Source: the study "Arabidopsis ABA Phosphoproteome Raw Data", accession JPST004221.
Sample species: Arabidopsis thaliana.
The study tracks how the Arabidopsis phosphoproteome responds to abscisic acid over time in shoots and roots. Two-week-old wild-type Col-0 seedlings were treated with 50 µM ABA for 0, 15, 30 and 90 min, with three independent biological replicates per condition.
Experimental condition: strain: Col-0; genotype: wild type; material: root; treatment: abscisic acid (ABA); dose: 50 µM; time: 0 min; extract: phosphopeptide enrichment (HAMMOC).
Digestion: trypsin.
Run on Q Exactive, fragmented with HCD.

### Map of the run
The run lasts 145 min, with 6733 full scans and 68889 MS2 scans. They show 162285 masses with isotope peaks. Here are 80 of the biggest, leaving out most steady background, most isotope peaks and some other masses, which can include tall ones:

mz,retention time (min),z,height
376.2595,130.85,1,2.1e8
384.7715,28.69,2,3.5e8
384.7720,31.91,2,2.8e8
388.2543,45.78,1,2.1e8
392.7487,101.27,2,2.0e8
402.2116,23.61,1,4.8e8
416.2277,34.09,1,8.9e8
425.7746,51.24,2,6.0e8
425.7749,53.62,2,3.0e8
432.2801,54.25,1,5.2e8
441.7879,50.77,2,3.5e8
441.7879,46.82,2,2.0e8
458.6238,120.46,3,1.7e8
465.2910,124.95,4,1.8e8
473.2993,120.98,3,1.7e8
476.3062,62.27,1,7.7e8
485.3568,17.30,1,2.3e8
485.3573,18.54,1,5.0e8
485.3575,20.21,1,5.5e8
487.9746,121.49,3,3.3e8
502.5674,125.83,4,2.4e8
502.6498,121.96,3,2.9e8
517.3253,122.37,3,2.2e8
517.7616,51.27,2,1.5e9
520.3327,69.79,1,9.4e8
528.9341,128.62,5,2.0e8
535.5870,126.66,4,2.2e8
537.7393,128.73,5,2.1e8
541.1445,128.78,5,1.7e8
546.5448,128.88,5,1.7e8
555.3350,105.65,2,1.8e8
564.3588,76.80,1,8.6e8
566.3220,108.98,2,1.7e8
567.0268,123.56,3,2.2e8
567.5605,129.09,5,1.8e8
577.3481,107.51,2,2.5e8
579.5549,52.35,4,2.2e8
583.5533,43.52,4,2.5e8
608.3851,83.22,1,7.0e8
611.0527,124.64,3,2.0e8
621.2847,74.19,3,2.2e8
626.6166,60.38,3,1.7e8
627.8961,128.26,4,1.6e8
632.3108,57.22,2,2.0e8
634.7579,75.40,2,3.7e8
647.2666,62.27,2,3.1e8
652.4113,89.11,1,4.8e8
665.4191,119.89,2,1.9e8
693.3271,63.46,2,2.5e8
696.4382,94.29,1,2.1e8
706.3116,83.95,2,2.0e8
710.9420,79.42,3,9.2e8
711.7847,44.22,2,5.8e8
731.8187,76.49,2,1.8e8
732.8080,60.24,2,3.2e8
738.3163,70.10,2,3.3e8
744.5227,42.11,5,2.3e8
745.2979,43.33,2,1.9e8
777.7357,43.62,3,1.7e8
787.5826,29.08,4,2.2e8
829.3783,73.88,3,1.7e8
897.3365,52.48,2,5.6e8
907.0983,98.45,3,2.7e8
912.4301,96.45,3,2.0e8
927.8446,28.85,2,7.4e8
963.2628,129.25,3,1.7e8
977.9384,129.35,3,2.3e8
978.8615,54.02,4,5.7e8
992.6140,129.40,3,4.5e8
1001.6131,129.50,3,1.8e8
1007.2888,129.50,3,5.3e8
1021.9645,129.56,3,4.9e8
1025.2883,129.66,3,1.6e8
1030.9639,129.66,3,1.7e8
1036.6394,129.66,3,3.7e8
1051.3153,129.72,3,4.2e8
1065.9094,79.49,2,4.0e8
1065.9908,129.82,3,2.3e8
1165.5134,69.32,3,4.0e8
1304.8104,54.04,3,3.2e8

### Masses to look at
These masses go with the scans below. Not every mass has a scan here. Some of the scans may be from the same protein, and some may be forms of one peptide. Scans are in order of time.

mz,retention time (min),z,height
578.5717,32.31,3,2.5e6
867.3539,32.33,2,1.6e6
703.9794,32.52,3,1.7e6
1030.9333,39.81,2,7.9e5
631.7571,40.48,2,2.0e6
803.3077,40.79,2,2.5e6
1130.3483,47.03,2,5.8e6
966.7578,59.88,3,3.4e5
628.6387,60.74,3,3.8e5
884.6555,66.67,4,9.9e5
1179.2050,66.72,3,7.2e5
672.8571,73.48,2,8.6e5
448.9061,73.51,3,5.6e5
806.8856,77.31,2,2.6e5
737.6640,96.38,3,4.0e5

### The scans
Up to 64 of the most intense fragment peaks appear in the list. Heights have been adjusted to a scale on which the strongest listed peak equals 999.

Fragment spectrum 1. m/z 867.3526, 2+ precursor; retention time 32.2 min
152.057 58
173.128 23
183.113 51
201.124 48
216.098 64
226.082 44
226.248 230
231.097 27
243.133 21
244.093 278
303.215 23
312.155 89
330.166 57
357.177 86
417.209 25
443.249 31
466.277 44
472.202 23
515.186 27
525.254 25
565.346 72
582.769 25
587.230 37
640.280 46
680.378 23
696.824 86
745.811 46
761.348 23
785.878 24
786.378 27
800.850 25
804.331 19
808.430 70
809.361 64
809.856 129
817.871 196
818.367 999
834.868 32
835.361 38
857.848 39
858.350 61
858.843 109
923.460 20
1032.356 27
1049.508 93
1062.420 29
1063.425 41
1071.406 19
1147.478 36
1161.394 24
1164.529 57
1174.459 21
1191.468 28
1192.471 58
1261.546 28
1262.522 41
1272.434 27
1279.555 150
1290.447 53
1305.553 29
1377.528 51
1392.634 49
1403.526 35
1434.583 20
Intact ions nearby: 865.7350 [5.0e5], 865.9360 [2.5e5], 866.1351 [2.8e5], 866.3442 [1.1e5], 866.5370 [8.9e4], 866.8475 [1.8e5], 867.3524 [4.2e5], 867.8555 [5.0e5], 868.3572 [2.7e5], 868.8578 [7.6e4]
What each peak is: 303.215 -> y2, 466.277 -> y3, 565.346 -> y4, 680.378 -> y5, 808.430 -> y6, 923.460 -> y7, 1147.478 -> y9, 1377.528 -> y11, 745.811 -> y12++, 244.093 -> b2, 357.177 -> b3, 472.202 -> b4, 587.230 -> b5, 1049.508 -> y9-H3PO4, 525.254 -> y9-H3PO4++, 1164.529 -> y10-H3PO4, 582.769 -> y10-H3PO4++, 1279.555 -> y11-H3PO4, 640.280 -> y11-H3PO4++, 1392.634 -> y12-H3PO4, 696.824 -> y12-H3PO4++, 761.348 -> y13-H3PO4++, 226.082 -> b2-H2O, 216.098 -> a2, 818.367 -> p-H3PO4++, 858.350 -> p-H2O++, 858.843 -> p-NH3++, 243.133 -> int EI
Peptide matches: {"NEIDDGS[Phospho]DQDVYRK": 0.99}
Protein: Zinc finger transcription factor YY1 (YY1, Q2V3L3)

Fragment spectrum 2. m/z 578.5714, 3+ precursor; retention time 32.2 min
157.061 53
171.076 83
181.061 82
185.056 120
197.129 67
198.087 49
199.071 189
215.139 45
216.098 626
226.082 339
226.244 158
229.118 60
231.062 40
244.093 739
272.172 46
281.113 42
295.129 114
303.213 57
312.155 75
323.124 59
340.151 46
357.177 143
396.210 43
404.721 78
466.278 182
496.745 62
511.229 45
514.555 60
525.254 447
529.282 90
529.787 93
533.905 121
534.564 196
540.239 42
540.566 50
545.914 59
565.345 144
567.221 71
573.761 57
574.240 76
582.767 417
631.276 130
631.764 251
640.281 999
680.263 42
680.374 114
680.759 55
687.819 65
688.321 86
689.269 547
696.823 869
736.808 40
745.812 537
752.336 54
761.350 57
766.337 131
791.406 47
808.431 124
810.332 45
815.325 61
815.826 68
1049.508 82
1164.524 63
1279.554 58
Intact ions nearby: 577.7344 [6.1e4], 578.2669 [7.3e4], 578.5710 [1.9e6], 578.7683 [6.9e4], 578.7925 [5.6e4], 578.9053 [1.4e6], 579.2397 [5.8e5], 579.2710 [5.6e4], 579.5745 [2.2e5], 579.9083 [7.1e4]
The same neutral mass as scan 1, at another charge and at about the same time. Shared peaks include scan 1's b2, b3, y2, y3, y4, y5, y6 and y12++.
What each peak is: 303.213 -> y2, 466.278 -> y3, 565.345 -> y4, 680.374 -> y5, 808.431 -> y6, 404.721 -> y6++, 574.240 -> y9++, 689.269 -> y11++, 745.812 -> y12++, 810.332 -> y13++, 244.093 -> b2, 357.177 -> b3, 791.406 -> y6-NH3, 396.210 -> y6-NH3++, 496.745 -> y8-H3PO4++, 1049.508 -> y9-H3PO4, 525.254 -> y9-H3PO4++, 1164.524 -> y10-H3PO4, 582.767 -> y10-H3PO4++, 1279.554 -> y11-H3PO4, 640.281 -> y11-H3PO4++, 680.263 -> y11-H2O++, 680.759 -> y11-NH3++, 696.823 -> y12-H3PO4++, 736.808 -> y12-H2O++, 761.350 -> y13-H3PO4++, 226.082 -> b2-H2O, 340.151 -> b3-NH3, 216.098 -> a2, 545.914 -> p-H3PO4+++, 229.118 -> int ID, 231.062 -> int DD
Peptide matches: {"NEIDDGS[Phospho]DQDVYRK": 0.99}
Protein: Zinc finger transcription factor YY1 (YY1, Q2V3L3)

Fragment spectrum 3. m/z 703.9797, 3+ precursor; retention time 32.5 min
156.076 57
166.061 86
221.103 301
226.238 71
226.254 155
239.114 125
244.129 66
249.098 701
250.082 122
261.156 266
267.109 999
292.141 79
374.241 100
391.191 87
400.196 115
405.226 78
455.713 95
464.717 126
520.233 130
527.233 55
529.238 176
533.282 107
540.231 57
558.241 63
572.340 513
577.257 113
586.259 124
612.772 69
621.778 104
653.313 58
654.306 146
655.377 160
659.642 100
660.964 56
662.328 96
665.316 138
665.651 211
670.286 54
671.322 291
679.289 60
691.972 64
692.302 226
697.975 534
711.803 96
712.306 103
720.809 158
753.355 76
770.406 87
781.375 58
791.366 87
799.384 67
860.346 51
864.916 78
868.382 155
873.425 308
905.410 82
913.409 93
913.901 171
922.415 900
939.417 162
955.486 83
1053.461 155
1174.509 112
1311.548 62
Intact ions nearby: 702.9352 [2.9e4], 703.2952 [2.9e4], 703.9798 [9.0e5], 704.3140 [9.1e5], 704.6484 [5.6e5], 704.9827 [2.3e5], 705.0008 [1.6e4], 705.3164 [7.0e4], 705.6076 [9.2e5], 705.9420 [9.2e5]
What each peak is: 261.156 -> y2, 374.241 -> y3, 572.340 -> y5, 753.355 -> y6, 868.382 -> y7, 939.417 -> y8, 1053.461 -> y9, 527.233 -> y9++, 1311.548 -> y11, 922.415 -> y16++, 660.964 -> y17+++, 267.109 -> b2, 558.241 -> b5, 671.322 -> b6, 799.384 -> b7, 400.196 -> b7++, 464.717 -> b8++, 529.238 -> b9++, 586.259 -> b10++, 621.778 -> b11++, 679.289 -> b12++, 244.129 -> y2-NH3, 655.377 -> y6-H3PO4, 770.406 -> y7-H3PO4, 955.486 -> y9-H3PO4, 873.425 -> y16-H3PO4++, 913.409 -> y16-H2O++, 913.901 -> y16-NH3++, 249.098 -> b2-H2O, 540.231 -> b5-H2O, 653.313 -> b6-H2O, 781.375 -> b7-H2O, 391.191 -> b7-H2O++, 455.713 -> b8-H2O++, 520.233 -> b9-H2O++, 577.257 -> b10-H2O++, 612.772 -> b11-H2O++, 670.286 -> b12-H2O++, 720.809 -> b13-H3PO4++, 239.114 -> a2, 697.975 -> p-H2O+++, 292.141 -> int HPG, 405.226 -> int PGHL, 533.282 -> int PGHLQ, 662.328 -> int PGHLQE
Peptide matches: {"EHPGHLQEENADT[Phospho]PTLNK": 0.99}
Protein: Zinc finger transcription factor YY1 (YY1, Q2V3L3)

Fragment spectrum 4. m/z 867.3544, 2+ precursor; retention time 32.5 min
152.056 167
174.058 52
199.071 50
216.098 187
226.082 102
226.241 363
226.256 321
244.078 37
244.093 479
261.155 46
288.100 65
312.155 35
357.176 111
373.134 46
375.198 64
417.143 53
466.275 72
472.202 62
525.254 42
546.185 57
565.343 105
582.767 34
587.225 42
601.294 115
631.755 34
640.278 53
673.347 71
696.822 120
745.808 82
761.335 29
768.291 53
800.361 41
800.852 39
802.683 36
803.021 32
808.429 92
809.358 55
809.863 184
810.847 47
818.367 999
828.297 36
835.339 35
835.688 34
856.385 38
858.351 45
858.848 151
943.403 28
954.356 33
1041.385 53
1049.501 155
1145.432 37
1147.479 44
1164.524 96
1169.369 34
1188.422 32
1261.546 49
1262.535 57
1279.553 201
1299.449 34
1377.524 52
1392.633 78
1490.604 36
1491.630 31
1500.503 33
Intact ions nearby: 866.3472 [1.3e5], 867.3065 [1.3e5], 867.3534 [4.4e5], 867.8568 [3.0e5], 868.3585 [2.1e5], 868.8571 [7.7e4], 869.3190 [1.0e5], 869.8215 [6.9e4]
Same neutral mass as scan 2, at another charge and at about the same time. The peaks in common include scan 2's b2, b3, y3, y4, y6 and y12++.
What each peak is: 466.275 -> y3, 565.343 -> y4, 808.429 -> y6, 1147.479 -> y9, 631.755 -> y10++, 1377.524 -> y11, 1490.604 -> y12, 745.808 -> y12++, 244.093 -> b2, 357.176 -> b3, 472.202 -> b4, 587.225 -> b5, 1169.369 -> b10, 1049.501 -> y9-H3PO4, 525.254 -> y9-H3PO4++, 1164.524 -> y10-H3PO4, 582.767 -> y10-H3PO4++, 1279.553 -> y11-H3PO4, 640.278 -> y11-H3PO4++, 1392.633 -> y12-H3PO4, 696.822 -> y12-H3PO4++, 761.335 -> y13-H3PO4++, 226.082 -> b2-H2O, 828.297 -> b8-H3PO4, 216.098 -> a2, 818.367 -> p-H3PO4++, 858.351 -> p-H2O++, 858.848 -> p-NH3++
Peptide matches: {"NEIDDGS[Phospho]DQDVYRK": 0.99}
Protein: Zinc finger transcription factor YY1 (YY1, Q2V3L3)

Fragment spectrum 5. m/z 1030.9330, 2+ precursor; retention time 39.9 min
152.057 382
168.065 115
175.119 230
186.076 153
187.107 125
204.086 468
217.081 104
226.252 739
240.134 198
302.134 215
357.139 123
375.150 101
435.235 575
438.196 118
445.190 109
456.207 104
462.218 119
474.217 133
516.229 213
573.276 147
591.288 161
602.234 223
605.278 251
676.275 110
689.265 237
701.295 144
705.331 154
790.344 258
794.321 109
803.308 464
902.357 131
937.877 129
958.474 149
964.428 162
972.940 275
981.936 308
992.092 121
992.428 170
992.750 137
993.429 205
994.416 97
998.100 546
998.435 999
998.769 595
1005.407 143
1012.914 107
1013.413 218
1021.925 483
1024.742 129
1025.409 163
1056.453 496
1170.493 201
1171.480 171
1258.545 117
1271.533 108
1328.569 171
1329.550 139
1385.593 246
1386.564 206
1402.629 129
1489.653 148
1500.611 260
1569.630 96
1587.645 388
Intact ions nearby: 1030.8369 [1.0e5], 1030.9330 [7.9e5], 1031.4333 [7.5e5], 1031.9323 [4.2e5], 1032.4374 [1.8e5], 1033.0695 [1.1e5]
What each peak is: 175.119 -> y1, 435.235 -> y3, 602.234 -> y4, 689.265 -> y5, 803.308 -> y6, 1056.453 -> y9, 1170.493 -> y10, 1271.533 -> y11, 1328.569 -> y12, 1385.593 -> y13, 1500.611 -> y14, 1587.645 -> y15, 794.321 -> y15++, 902.357 -> y17++, 937.877 -> y18++, 187.107 -> b2, 474.217 -> b5, 676.275 -> b7, 1005.407 -> b11, 1258.545 -> b14, 591.288 -> y5-H3PO4, 705.331 -> y6-H3PO4, 958.474 -> y9-H3PO4, 1402.629 -> y14-H3PO4, 1489.653 -> y15-H3PO4, 1569.630 -> y15-H2O, 240.134 -> b3-H2O, 456.207 -> b5-H2O, 981.936 -> p-H3PO4++, 1021.925 -> p-H2O++, 217.081 -> int SE, 375.150 -> int SASE
Peptide matches: {"VSASESN[Deamidated]GGTNGPVNSS[Phospho]PYR": 0.80, "VSASESNGGTN[Deamidated]GPVNSS[Phospho]PYR": 0.10}
Protein: Formin-like protein 6 (FH6, Q9FJX6)

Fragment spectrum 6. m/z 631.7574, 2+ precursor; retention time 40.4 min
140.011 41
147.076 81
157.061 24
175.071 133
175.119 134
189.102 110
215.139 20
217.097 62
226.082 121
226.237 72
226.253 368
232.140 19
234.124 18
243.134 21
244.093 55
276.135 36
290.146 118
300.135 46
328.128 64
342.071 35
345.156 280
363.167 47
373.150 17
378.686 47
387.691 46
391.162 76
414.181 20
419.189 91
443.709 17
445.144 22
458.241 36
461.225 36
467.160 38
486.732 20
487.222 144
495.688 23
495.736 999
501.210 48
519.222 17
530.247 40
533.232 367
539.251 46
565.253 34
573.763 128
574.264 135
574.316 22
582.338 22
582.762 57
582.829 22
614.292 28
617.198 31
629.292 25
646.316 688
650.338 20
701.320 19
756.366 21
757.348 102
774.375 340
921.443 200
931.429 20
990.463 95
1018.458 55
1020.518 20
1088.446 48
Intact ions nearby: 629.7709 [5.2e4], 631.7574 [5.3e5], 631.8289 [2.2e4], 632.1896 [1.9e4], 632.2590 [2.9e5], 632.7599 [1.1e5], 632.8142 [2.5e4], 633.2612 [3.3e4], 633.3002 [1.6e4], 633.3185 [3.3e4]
What each peak is: 175.119 -> y1, 290.146 -> y2, 419.189 -> y3, 533.232 -> y4, 646.316 -> y5, 774.375 -> y6, 387.691 -> y6++, 921.443 -> y7, 461.225 -> y7++, 1088.446 -> y8, 175.071 -> b2, 342.071 -> b3, 617.198 -> b5, 629.292 -> y5-NH3, 756.366 -> y6-H2O, 757.348 -> y6-NH3, 378.686 -> y6-H2O++, 990.463 -> y8-H3PO4, 495.736 -> y8-H3PO4++, 539.251 -> y9-H3PO4++, 157.061 -> b2-H2O, 244.093 -> b3-H3PO4, 391.162 -> b4-H3PO4, 519.222 -> b5-H3PO4, 147.076 -> a2, 276.135 -> int FQ
Peptide matches: {"SSS[Phospho]FQLNEDR": 0.99}
Protein: Formin-like protein 6 (FH6, Q9FJX6)

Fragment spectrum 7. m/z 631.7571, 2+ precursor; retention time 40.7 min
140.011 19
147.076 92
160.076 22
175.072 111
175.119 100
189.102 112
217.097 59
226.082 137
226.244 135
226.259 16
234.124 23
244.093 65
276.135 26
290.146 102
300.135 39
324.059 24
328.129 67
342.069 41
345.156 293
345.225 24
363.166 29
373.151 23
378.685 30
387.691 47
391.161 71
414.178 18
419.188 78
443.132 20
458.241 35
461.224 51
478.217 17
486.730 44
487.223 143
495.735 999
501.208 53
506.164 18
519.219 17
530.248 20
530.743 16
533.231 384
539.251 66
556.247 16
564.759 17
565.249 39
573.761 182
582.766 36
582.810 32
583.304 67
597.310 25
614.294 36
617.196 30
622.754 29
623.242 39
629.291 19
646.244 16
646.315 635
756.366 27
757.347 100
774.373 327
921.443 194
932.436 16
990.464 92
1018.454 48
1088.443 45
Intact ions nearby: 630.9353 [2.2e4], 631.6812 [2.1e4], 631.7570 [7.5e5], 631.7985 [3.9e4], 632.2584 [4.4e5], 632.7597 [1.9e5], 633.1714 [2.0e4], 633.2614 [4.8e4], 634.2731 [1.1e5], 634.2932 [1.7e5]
Same precursor as scan 6 and at about the same time. The peaks in common include scan 6's y3, y4, y5, y6, y6++, y7, y7++ and y8.
What each peak is: 175.119 -> y1, 290.146 -> y2, 419.188 -> y3, 533.231 -> y4, 646.315 -> y5, 774.373 -> y6, 387.691 -> y6++, 921.443 -> y7, 461.224 -> y7++, 1088.443 -> y8, 175.072 -> b2, 342.069 -> b3, 617.196 -> b5, 629.291 -> y5-NH3, 756.366 -> y6-H2O, 757.347 -> y6-NH3, 378.685 -> y6-H2O++, 990.464 -> y8-H3PO4, 495.735 -> y8-H3PO4++, 539.251 -> y9-H3PO4++, 244.093 -> b3-H3PO4, 324.059 -> b3-H2O, 391.161 -> b4-H3PO4, 519.219 -> b5-H3PO4, 147.076 -> a2, 582.766 -> p-H3PO4++, 622.754 -> p-H2O++, 623.242 -> p-NH3++, 276.135 -> int FQ, 443.132 -> int S[Phospho]FQ
Peptide matches: {"SSS[Phospho]FQLNEDR": 0.99}
Protein: Formin-like protein 6 (FH6, Q9FJX6)

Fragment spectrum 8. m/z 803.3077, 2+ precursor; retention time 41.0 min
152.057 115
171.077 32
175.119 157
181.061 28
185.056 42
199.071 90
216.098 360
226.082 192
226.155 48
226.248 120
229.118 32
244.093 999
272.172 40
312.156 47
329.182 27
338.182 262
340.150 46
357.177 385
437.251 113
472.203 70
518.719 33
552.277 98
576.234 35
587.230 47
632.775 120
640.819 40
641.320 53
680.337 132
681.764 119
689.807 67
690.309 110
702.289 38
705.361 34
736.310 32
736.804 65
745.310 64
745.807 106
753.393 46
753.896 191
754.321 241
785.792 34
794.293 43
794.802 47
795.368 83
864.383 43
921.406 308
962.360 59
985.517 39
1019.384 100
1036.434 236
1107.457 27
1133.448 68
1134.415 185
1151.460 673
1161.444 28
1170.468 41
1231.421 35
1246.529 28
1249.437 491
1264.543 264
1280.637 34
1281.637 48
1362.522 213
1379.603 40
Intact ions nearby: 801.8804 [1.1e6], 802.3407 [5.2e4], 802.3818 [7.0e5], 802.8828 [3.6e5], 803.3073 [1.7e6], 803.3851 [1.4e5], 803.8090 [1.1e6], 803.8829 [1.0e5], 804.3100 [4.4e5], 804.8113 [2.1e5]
Relative to scan 1, the neutral mass is about 128.09 Da lighter. Recurring here: that scan's b2, b3, b4 and b5. Moved by the same mass: scan 1's y2 to 175.119 (y1 here), y3 to 338.182 (y2 here), y4 to 437.251 (y3 here), y5 to 552.277 (y4 here), y6 to 680.337 (y5 here).
What each peak is: 175.119 -> y1, 338.182 -> y2, 437.251 -> y3, 552.277 -> y4, 680.337 -> y5, 795.368 -> y6, 962.360 -> y7, 1019.384 -> y8, 1134.415 -> y9, 1249.437 -> y10, 1362.522 -> y11, 681.764 -> y11++, 244.093 -> b2, 357.177 -> b3, 472.203 -> b4, 587.230 -> b5, 864.383 -> y7-H3PO4, 921.406 -> y8-H3PO4, 1036.434 -> y9-H3PO4, 518.719 -> y9-H3PO4++, 1151.460 -> y10-H3PO4, 1231.421 -> y10-H2O, 576.234 -> y10-H3PO4++, 1264.543 -> y11-H3PO4, 632.775 -> y11-H3PO4++, 226.082 -> b2-H2O, 340.150 -> b3-NH3, 216.098 -> a2, 329.182 -> a3, 754.321 -> p-H3PO4++, 229.118 -> int ID
Peptide matches: {"NEIDDGS[Phospho]DQDVYR": 0.99}
Protein: Zinc finger transcription factor YY1 (YY1, Q2V3L3)

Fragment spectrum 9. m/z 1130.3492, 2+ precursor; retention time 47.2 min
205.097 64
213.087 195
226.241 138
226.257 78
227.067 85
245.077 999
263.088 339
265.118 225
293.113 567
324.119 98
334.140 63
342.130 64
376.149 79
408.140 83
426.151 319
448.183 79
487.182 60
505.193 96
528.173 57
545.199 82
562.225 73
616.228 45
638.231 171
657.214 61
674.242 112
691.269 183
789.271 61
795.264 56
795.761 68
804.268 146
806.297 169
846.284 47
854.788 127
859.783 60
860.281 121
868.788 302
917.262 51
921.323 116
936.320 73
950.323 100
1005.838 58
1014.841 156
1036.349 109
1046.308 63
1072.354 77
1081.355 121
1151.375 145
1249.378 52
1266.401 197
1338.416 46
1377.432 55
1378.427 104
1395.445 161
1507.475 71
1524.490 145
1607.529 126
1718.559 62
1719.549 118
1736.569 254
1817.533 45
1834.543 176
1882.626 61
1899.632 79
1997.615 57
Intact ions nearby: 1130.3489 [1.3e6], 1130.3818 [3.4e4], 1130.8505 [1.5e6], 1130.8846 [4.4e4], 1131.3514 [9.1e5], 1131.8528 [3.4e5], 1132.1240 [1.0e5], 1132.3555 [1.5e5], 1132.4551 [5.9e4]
What each peak is: 263.088 -> y2, 426.151 -> y3, 205.097 -> b2, 334.140 -> b3, 448.183 -> b4, 562.225 -> b5, 691.269 -> b6, 806.297 -> b7, 921.323 -> b8, 1036.349 -> b9, 1151.375 -> b10, 1266.401 -> b11, 1395.445 -> b12, 1524.490 -> b13, 1834.543 -> b15, 1997.615 -> b16, 245.077 -> y2-H2O, 408.140 -> y3-H2O, 638.231 -> y5-H3PO4, 545.199 -> b5-NH3, 674.242 -> b6-NH3, 789.271 -> b7-NH3, 1249.378 -> b11-NH3, 1377.432 -> b12-H2O, 1378.427 -> b12-NH3, 1507.475 -> b13-NH3, 1607.529 -> b14-H3PO4, 1736.569 -> b15-H3PO4, 1817.533 -> b15-NH3, 1899.632 -> b16-H3PO4, 1081.355 -> p-H3PO4++, 265.118 -> int EY-CO, 293.113 -> int EY, 487.182 -> int ENNE
Peptide matches: {"FGENNEDDDDDEET[Phospho]EYED": 0.98}
Protein: Zinc finger transcription factor YY1 (YY1, Q2V3L3)

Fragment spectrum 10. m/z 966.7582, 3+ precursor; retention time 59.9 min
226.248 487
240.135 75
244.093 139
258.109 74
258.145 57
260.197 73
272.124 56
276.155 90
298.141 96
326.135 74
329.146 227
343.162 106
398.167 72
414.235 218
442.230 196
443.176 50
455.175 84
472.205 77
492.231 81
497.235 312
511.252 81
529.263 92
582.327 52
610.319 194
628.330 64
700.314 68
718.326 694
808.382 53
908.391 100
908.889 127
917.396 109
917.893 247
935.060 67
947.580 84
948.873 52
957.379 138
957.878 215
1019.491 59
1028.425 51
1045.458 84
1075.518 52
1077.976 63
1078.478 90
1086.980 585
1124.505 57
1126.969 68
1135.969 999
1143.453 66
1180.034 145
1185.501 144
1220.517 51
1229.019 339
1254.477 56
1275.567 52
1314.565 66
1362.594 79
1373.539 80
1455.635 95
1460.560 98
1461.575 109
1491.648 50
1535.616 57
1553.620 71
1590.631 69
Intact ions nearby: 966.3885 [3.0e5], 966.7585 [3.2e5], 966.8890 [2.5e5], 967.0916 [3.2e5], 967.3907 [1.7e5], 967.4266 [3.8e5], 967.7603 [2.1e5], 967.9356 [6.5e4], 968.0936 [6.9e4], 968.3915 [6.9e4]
What each peak is: 276.155 -> y2, 492.231 -> y4, 718.326 -> y6, 1019.491 -> y9, 1135.969 -> y20++, 1185.501 -> y21++, 1229.019 -> y22++, 272.124 -> b3, 329.146 -> b4, 442.230 -> b5, 529.263 -> b6, 628.330 -> b7, 258.145 -> y2-H2O, 700.314 -> y6-H2O, 1086.980 -> y20-H3PO4++, 1126.969 -> y20-H2O++, 1180.034 -> y22-H3PO4++, 1220.517 -> y22-NH3++, 511.252 -> b6-H2O, 610.319 -> b7-H2O, 414.235 -> a5, 258.109 -> int AEG, 443.176 -> int PETD
Peptide matches: {"AAEGISVPDNSQGQS[Phospho]DKDTSIPETDEK": 0.55, "AAEGISVPDNS[Phospho]QGQSDKDTSIPETDEK": 0.25, "AAEGISVPDNSQGQSDKDTS[Phospho]IPETDEK": 0.05, "none of these": 0.15}
Protein: hypothetical protein (AT9943_LOCUS7311, A0A7G2E7Z7)

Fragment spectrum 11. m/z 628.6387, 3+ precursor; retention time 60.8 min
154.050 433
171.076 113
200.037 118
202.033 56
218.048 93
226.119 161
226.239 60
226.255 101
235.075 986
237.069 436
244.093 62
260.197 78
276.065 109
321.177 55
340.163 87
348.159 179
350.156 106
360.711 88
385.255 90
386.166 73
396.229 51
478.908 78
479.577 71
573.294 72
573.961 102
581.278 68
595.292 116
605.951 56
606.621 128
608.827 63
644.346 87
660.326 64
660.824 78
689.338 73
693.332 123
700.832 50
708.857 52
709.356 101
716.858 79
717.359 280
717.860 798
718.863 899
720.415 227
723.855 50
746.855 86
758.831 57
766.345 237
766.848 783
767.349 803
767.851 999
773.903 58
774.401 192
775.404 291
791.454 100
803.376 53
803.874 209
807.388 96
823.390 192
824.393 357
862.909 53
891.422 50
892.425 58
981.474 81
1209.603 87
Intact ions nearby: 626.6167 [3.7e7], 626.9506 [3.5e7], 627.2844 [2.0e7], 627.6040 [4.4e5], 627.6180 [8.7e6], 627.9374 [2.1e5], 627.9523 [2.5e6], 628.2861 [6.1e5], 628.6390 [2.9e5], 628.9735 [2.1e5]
What each peak is: 385.255 -> y3, 720.415 -> y6, 360.711 -> y6++, 791.454 -> y7, 396.229 -> y7++, 693.332 -> y12++, 807.388 -> y14++, 581.278 -> y15+++, 386.166 -> b4, 608.827 -> y11-H3PO4++, 644.346 -> y12-H3PO4++, 862.909 -> y15-NH3++
Peptide matches: {"AAQDIANS[Phospho]ELAPTHPIR": 0.90}
Protein: 14-3-3-like protein GF14 chi (GRF1, P42643)

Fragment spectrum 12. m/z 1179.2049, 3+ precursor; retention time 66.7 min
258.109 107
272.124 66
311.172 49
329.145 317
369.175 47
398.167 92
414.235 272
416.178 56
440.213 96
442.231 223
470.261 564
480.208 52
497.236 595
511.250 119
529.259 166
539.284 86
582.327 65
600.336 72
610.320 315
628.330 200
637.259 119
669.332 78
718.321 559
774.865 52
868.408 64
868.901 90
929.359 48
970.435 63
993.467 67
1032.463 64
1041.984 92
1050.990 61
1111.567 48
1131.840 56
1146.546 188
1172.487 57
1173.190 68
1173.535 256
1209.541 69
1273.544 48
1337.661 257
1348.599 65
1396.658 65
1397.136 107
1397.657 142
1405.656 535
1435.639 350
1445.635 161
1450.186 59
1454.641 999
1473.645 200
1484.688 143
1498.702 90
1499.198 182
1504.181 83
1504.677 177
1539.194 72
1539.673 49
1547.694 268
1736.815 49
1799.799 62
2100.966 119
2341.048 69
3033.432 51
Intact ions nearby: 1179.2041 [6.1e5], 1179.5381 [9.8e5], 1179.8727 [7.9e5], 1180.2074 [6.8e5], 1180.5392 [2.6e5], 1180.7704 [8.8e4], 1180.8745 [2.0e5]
What each peak is: 470.261 -> y4, 637.259 -> y5, 993.467 -> y8, 497.236 -> y8++, 1209.541 -> y10, 1435.639 -> y12, 718.321 -> y12++, 774.865 -> y13++, 868.901 -> y15++, 1348.599 -> y24++, 1454.641 -> y26++, 1504.181 -> y27++, 1547.694 -> y28++, 1131.840 -> y31+++, 272.124 -> b3, 329.145 -> b4, 442.231 -> b5, 529.259 -> b6, 628.330 -> b7, 1799.799 -> b18, 2100.966 -> b21, 1050.990 -> b21++, 1450.186 -> b28++, 539.284 -> y5-H3PO4, 1111.567 -> y10-H3PO4, 1337.661 -> y12-H3PO4, 669.332 -> y12-H3PO4++, 1405.656 -> y26-H3PO4++, 1445.635 -> y26-H2O++, 1498.702 -> y28-H3PO4++, 511.250 -> b6-H2O, 610.320 -> b7-H2O, 1041.984 -> b21-H2O++, 1484.688 -> b29-H3PO4++, 414.235 -> a5, 600.336 -> a7, 1146.546 -> p-H3PO4+++, 1173.190 -> p-H2O+++, 1173.535 -> p-NH3+++, 258.109 -> int AEG, 1499.198 -> y28-H3PO4++ isotope, 1504.677 -> y27++ isotope
Peptide matches: {"AAEGISVPDNSQGQSDKDTSIPETDEKVS[Phospho]PPEK": 0.90}
Protein: hypothetical protein (AT9943_LOCUS7311, A0A7G2E7Z7)

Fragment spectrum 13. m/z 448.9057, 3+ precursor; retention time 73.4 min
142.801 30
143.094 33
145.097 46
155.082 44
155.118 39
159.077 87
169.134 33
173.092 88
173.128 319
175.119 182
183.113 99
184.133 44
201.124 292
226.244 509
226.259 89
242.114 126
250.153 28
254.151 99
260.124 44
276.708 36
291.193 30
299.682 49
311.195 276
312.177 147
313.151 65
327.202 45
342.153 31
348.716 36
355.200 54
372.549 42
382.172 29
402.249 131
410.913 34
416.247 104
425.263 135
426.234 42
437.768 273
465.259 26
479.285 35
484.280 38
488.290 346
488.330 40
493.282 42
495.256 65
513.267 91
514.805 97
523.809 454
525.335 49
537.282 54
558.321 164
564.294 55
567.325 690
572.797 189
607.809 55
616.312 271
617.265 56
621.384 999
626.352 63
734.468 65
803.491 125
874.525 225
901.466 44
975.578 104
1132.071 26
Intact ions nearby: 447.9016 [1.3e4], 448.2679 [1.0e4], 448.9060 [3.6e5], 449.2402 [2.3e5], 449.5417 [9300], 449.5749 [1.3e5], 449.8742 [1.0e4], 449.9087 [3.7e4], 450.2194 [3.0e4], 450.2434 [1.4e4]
What each peak is: 175.119 -> y1, 312.177 -> y2, 425.263 -> y3, 621.384 -> y5, 311.195 -> y5++, 734.468 -> y6, 901.466 -> y7, 537.282 -> y9++, 572.797 -> y10++, 616.312 -> y11++, 201.124 -> b2, 803.491 -> y7-H3PO4, 402.249 -> y7-H3PO4++, 874.525 -> y8-H3PO4, 437.768 -> y8-H3PO4++, 975.578 -> y9-H3PO4, 488.290 -> y9-H3PO4++, 523.809 -> y10-H3PO4++, 567.325 -> y11-H3PO4++, 183.113 -> b2-H2O, 254.151 -> b3-H2O, 355.200 -> b4-H2O, 426.234 -> b5-H2O, 513.267 -> b6-H3PO4, 626.352 -> b7-H3PO4, 173.128 -> a2, 416.247 -> p-H3PO4+++, 145.097 -> int AT-CO, 155.082 -> int AT-H2O, 159.077 -> int SA, 173.092 -> int AT, 242.114 -> int SAT-H2O, 260.124 -> int SAT
Peptide matches: {"ISATAS[Phospho]LPVLHR": 0.99}
Protein: Formin-like protein 6 (FH6, Q9FJX6)

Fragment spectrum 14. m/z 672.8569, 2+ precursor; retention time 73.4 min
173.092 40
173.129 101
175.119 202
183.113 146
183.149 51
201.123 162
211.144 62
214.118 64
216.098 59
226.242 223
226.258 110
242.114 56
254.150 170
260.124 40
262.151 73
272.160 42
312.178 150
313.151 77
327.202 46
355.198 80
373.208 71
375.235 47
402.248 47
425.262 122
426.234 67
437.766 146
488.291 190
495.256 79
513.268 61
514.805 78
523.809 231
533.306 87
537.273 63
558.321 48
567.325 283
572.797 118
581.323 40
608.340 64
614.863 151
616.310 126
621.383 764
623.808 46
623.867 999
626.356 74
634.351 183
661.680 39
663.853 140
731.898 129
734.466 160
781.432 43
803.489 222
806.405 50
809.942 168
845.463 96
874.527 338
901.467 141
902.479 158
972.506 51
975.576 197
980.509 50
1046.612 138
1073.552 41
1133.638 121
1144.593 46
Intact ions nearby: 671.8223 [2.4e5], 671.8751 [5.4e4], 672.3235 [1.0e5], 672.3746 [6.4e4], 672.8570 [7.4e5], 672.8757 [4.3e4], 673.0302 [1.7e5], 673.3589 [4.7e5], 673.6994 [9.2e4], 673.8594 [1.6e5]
The same neutral mass as scan 13, in a different charge state and at about the same time. Recurring here: scan 13's y2, y3, y5, y6, y7, y9++, y10++ and y11++.
What each peak is: 175.119 -> y1, 312.178 -> y2, 425.262 -> y3, 621.383 -> y5, 734.466 -> y6, 901.467 -> y7, 972.506 -> y8, 1073.552 -> y9, 537.273 -> y9++, 1144.593 -> y10, 572.797 -> y10++, 616.310 -> y11++, 201.123 -> b2, 272.160 -> b3, 373.208 -> b4, 803.489 -> y7-H3PO4, 402.248 -> y7-H3PO4++, 874.527 -> y8-H3PO4, 437.766 -> y8-H3PO4++, 975.576 -> y9-H3PO4, 488.291 -> y9-H3PO4++, 1046.612 -> y10-H3PO4, 523.809 -> y10-H3PO4++, 1133.638 -> y11-H3PO4, 567.325 -> y11-H3PO4++, 183.113 -> b2-H2O, 254.150 -> b3-H2O, 355.198 -> b4-H2O, 426.234 -> b5-H2O, 513.268 -> b6-H3PO4, 626.356 -> b7-H3PO4, 173.129 -> a2, 623.867 -> p-H3PO4++, 663.853 -> p-H2O++, 173.092 -> int AT, 183.149 -> int LP-CO, 211.144 -> int LP, 242.114 -> int SAT-H2O, 260.124 -> int SAT
Peptide matches: {"ISATAS[Phospho]LPVLHR": 0.99}
Protein: Formin-like protein 6 (FH6, Q9FJX6)

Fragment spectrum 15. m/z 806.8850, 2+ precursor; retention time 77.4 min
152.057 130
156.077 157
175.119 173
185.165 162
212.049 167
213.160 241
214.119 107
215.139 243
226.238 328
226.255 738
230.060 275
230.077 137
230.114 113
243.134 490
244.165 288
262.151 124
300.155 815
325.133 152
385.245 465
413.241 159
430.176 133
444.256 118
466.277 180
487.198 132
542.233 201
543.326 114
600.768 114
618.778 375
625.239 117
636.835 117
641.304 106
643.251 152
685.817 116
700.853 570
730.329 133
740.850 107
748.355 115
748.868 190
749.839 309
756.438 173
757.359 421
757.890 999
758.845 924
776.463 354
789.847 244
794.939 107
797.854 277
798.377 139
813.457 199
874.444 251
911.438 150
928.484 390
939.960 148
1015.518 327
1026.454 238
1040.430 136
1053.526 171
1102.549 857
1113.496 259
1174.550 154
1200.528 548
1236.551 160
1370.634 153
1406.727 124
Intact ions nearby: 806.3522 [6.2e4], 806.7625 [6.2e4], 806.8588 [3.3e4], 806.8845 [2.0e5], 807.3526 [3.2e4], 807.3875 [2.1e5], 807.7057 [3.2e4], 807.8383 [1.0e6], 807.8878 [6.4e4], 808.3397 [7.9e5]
What each peak is: 175.119 -> y1, 262.151 -> y2, 542.233 -> y4, 641.304 -> y5, 911.438 -> y9, 1026.454 -> y10, 1113.496 -> y11, 1200.528 -> y12, 600.768 -> y12++, 1370.634 -> y14, 685.817 -> y14++, 243.134 -> b2, 300.155 -> b3, 413.241 -> b4, 444.256 -> y4-H3PO4, 543.326 -> y5-H3PO4, 756.438 -> y8-H3PO4, 813.457 -> y9-H3PO4, 928.484 -> y10-H3PO4, 1015.518 -> y11-H3PO4, 1102.549 -> y12-H3PO4, 636.835 -> y14-H3PO4++, 1053.526 -> b12-H2O, 215.139 -> a2, 385.245 -> a4, 757.890 -> p-H3PO4++, 798.377 -> p-NH3++, 214.119 -> int GGV, 230.077 -> int N[Deamidated]GG
Peptide matches: {"LEGISSN[Deamidated]GGGVVS[Phospho]LSR": 0.90}
Protein: Cyclase-associated protein 1 (CAP1, O65902)

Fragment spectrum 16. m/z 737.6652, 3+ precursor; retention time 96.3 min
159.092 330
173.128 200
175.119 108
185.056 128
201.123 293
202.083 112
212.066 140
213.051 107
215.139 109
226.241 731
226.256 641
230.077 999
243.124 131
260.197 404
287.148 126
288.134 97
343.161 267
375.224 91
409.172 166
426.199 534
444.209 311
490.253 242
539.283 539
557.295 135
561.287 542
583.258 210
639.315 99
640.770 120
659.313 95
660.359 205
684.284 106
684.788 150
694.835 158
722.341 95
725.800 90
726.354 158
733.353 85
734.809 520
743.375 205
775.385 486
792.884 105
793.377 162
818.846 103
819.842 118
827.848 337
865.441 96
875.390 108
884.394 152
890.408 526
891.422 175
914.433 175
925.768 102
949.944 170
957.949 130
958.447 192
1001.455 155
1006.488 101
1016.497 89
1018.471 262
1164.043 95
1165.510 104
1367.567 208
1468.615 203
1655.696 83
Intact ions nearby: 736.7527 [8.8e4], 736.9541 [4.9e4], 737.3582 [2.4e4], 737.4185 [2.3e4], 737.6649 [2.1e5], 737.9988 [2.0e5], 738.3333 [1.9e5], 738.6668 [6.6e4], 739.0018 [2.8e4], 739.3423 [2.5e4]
What each peak is: 260.197 -> y2, 375.224 -> y3, 490.253 -> y4, 561.287 -> y5, 660.359 -> y6, 775.385 -> y7, 890.408 -> y8, 1018.471 -> y9, 1165.510 -> y10, 583.258 -> y10++, 640.770 -> y11++, 1367.567 -> y12, 684.284 -> y12++, 1468.615 -> y13, 734.809 -> y13++, 827.848 -> y14++, 884.394 -> y15++, 230.077 -> b2, 343.161 -> b3, 444.209 -> b4, 557.295 -> b5, 743.375 -> b6, 1001.455 -> y9-NH3, 725.800 -> y13-H2O++, 818.846 -> y14-H2O++, 875.390 -> y15-H2O++, 212.066 -> b2-H2O, 213.051 -> b2-NH3, 426.199 -> b4-H2O, 539.283 -> b5-H2O, 726.354 -> b6-NH3, 914.433 -> b8-NH3, 202.083 -> a2, 215.139 -> int LT, 288.134 -> int WT, 159.092 -> immonium W, 684.788 -> y12++ isotope
Peptide matches: {"DNLTLWTSDM[Oxidation]QDDVADDIK": 0.99}
Protein: 14-3-3-like protein GF14 chi (GRF1, P42643)

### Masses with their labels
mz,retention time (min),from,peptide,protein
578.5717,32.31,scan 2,NEIDDGS[Phospho]DQDVYRK,YY1
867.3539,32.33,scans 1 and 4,NEIDDGS[Phospho]DQDVYRK,YY1
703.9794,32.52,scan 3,EHPGHLQEENADT[Phospho]PTLNK,YY1
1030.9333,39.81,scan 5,VSASESN[Deamidated]GGTNGPVNSS[Phospho]PYR (uncertain),FH6
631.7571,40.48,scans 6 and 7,SSS[Phospho]FQLNEDR,FH6
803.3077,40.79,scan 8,NEIDDGS[Phospho]DQDVYR,YY1
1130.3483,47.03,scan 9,FGENNEDDDDDEET[Phospho]EYED,YY1
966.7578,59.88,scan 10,AAEGISVPDNSQGQS[Phospho]DKDTSIPETDEK (site uncertain),hypothetical protein (A0A7G2E7Z7)
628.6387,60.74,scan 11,AAQDIANS[Phospho]ELAPTHPIR,GRF1
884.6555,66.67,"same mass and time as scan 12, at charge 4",AAEGISVPDNSQGQSDKDTSIPETDEKVS[Phospho]PPEK,hypothetical protein (A0A7G2E7Z7)
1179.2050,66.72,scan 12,AAEGISVPDNSQGQSDKDTSIPETDEKVS[Phospho]PPEK,hypothetical protein (A0A7G2E7Z7)
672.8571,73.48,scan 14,ISATAS[Phospho]LPVLHR,FH6
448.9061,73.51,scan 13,ISATAS[Phospho]LPVLHR,FH6
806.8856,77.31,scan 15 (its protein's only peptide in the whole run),LEGISSN[Deamidated]GGGVVS[Phospho]LSR,CAP1 (rests on one peptide)
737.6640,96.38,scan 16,DNLTLWTSDM[Oxidation]QDDVADDIK,GRF1

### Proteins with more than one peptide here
- Scans 1, 2, 3, 4, 8 and 9: 4 peptides of Zinc finger transcription factor YY1 (YY1, Q2V3L3). These scans cover residues 254-271, 278-291 and 370-387 of its 387 residues.
- Scans 5, 6, 7, 13 and 14: 3 peptides of Formin-like protein 6 (FH6, Q9FJX6). These scans cover residues 180-199, 485-494 and 868-879 of its 899 residues.
- Scans 10 and 12: 2 peptides of hypothetical protein (AT9943_LOCUS7311, A0A7G2E7Z7). These scans cover residues 1102-1134 of its 2347 residues.
- Scans 11 and 16: 2 peptides of 14-3-3-like protein GF14 chi (GRF1, P42643). These scans cover residues 162-178 and 234-252 of its 267 residues.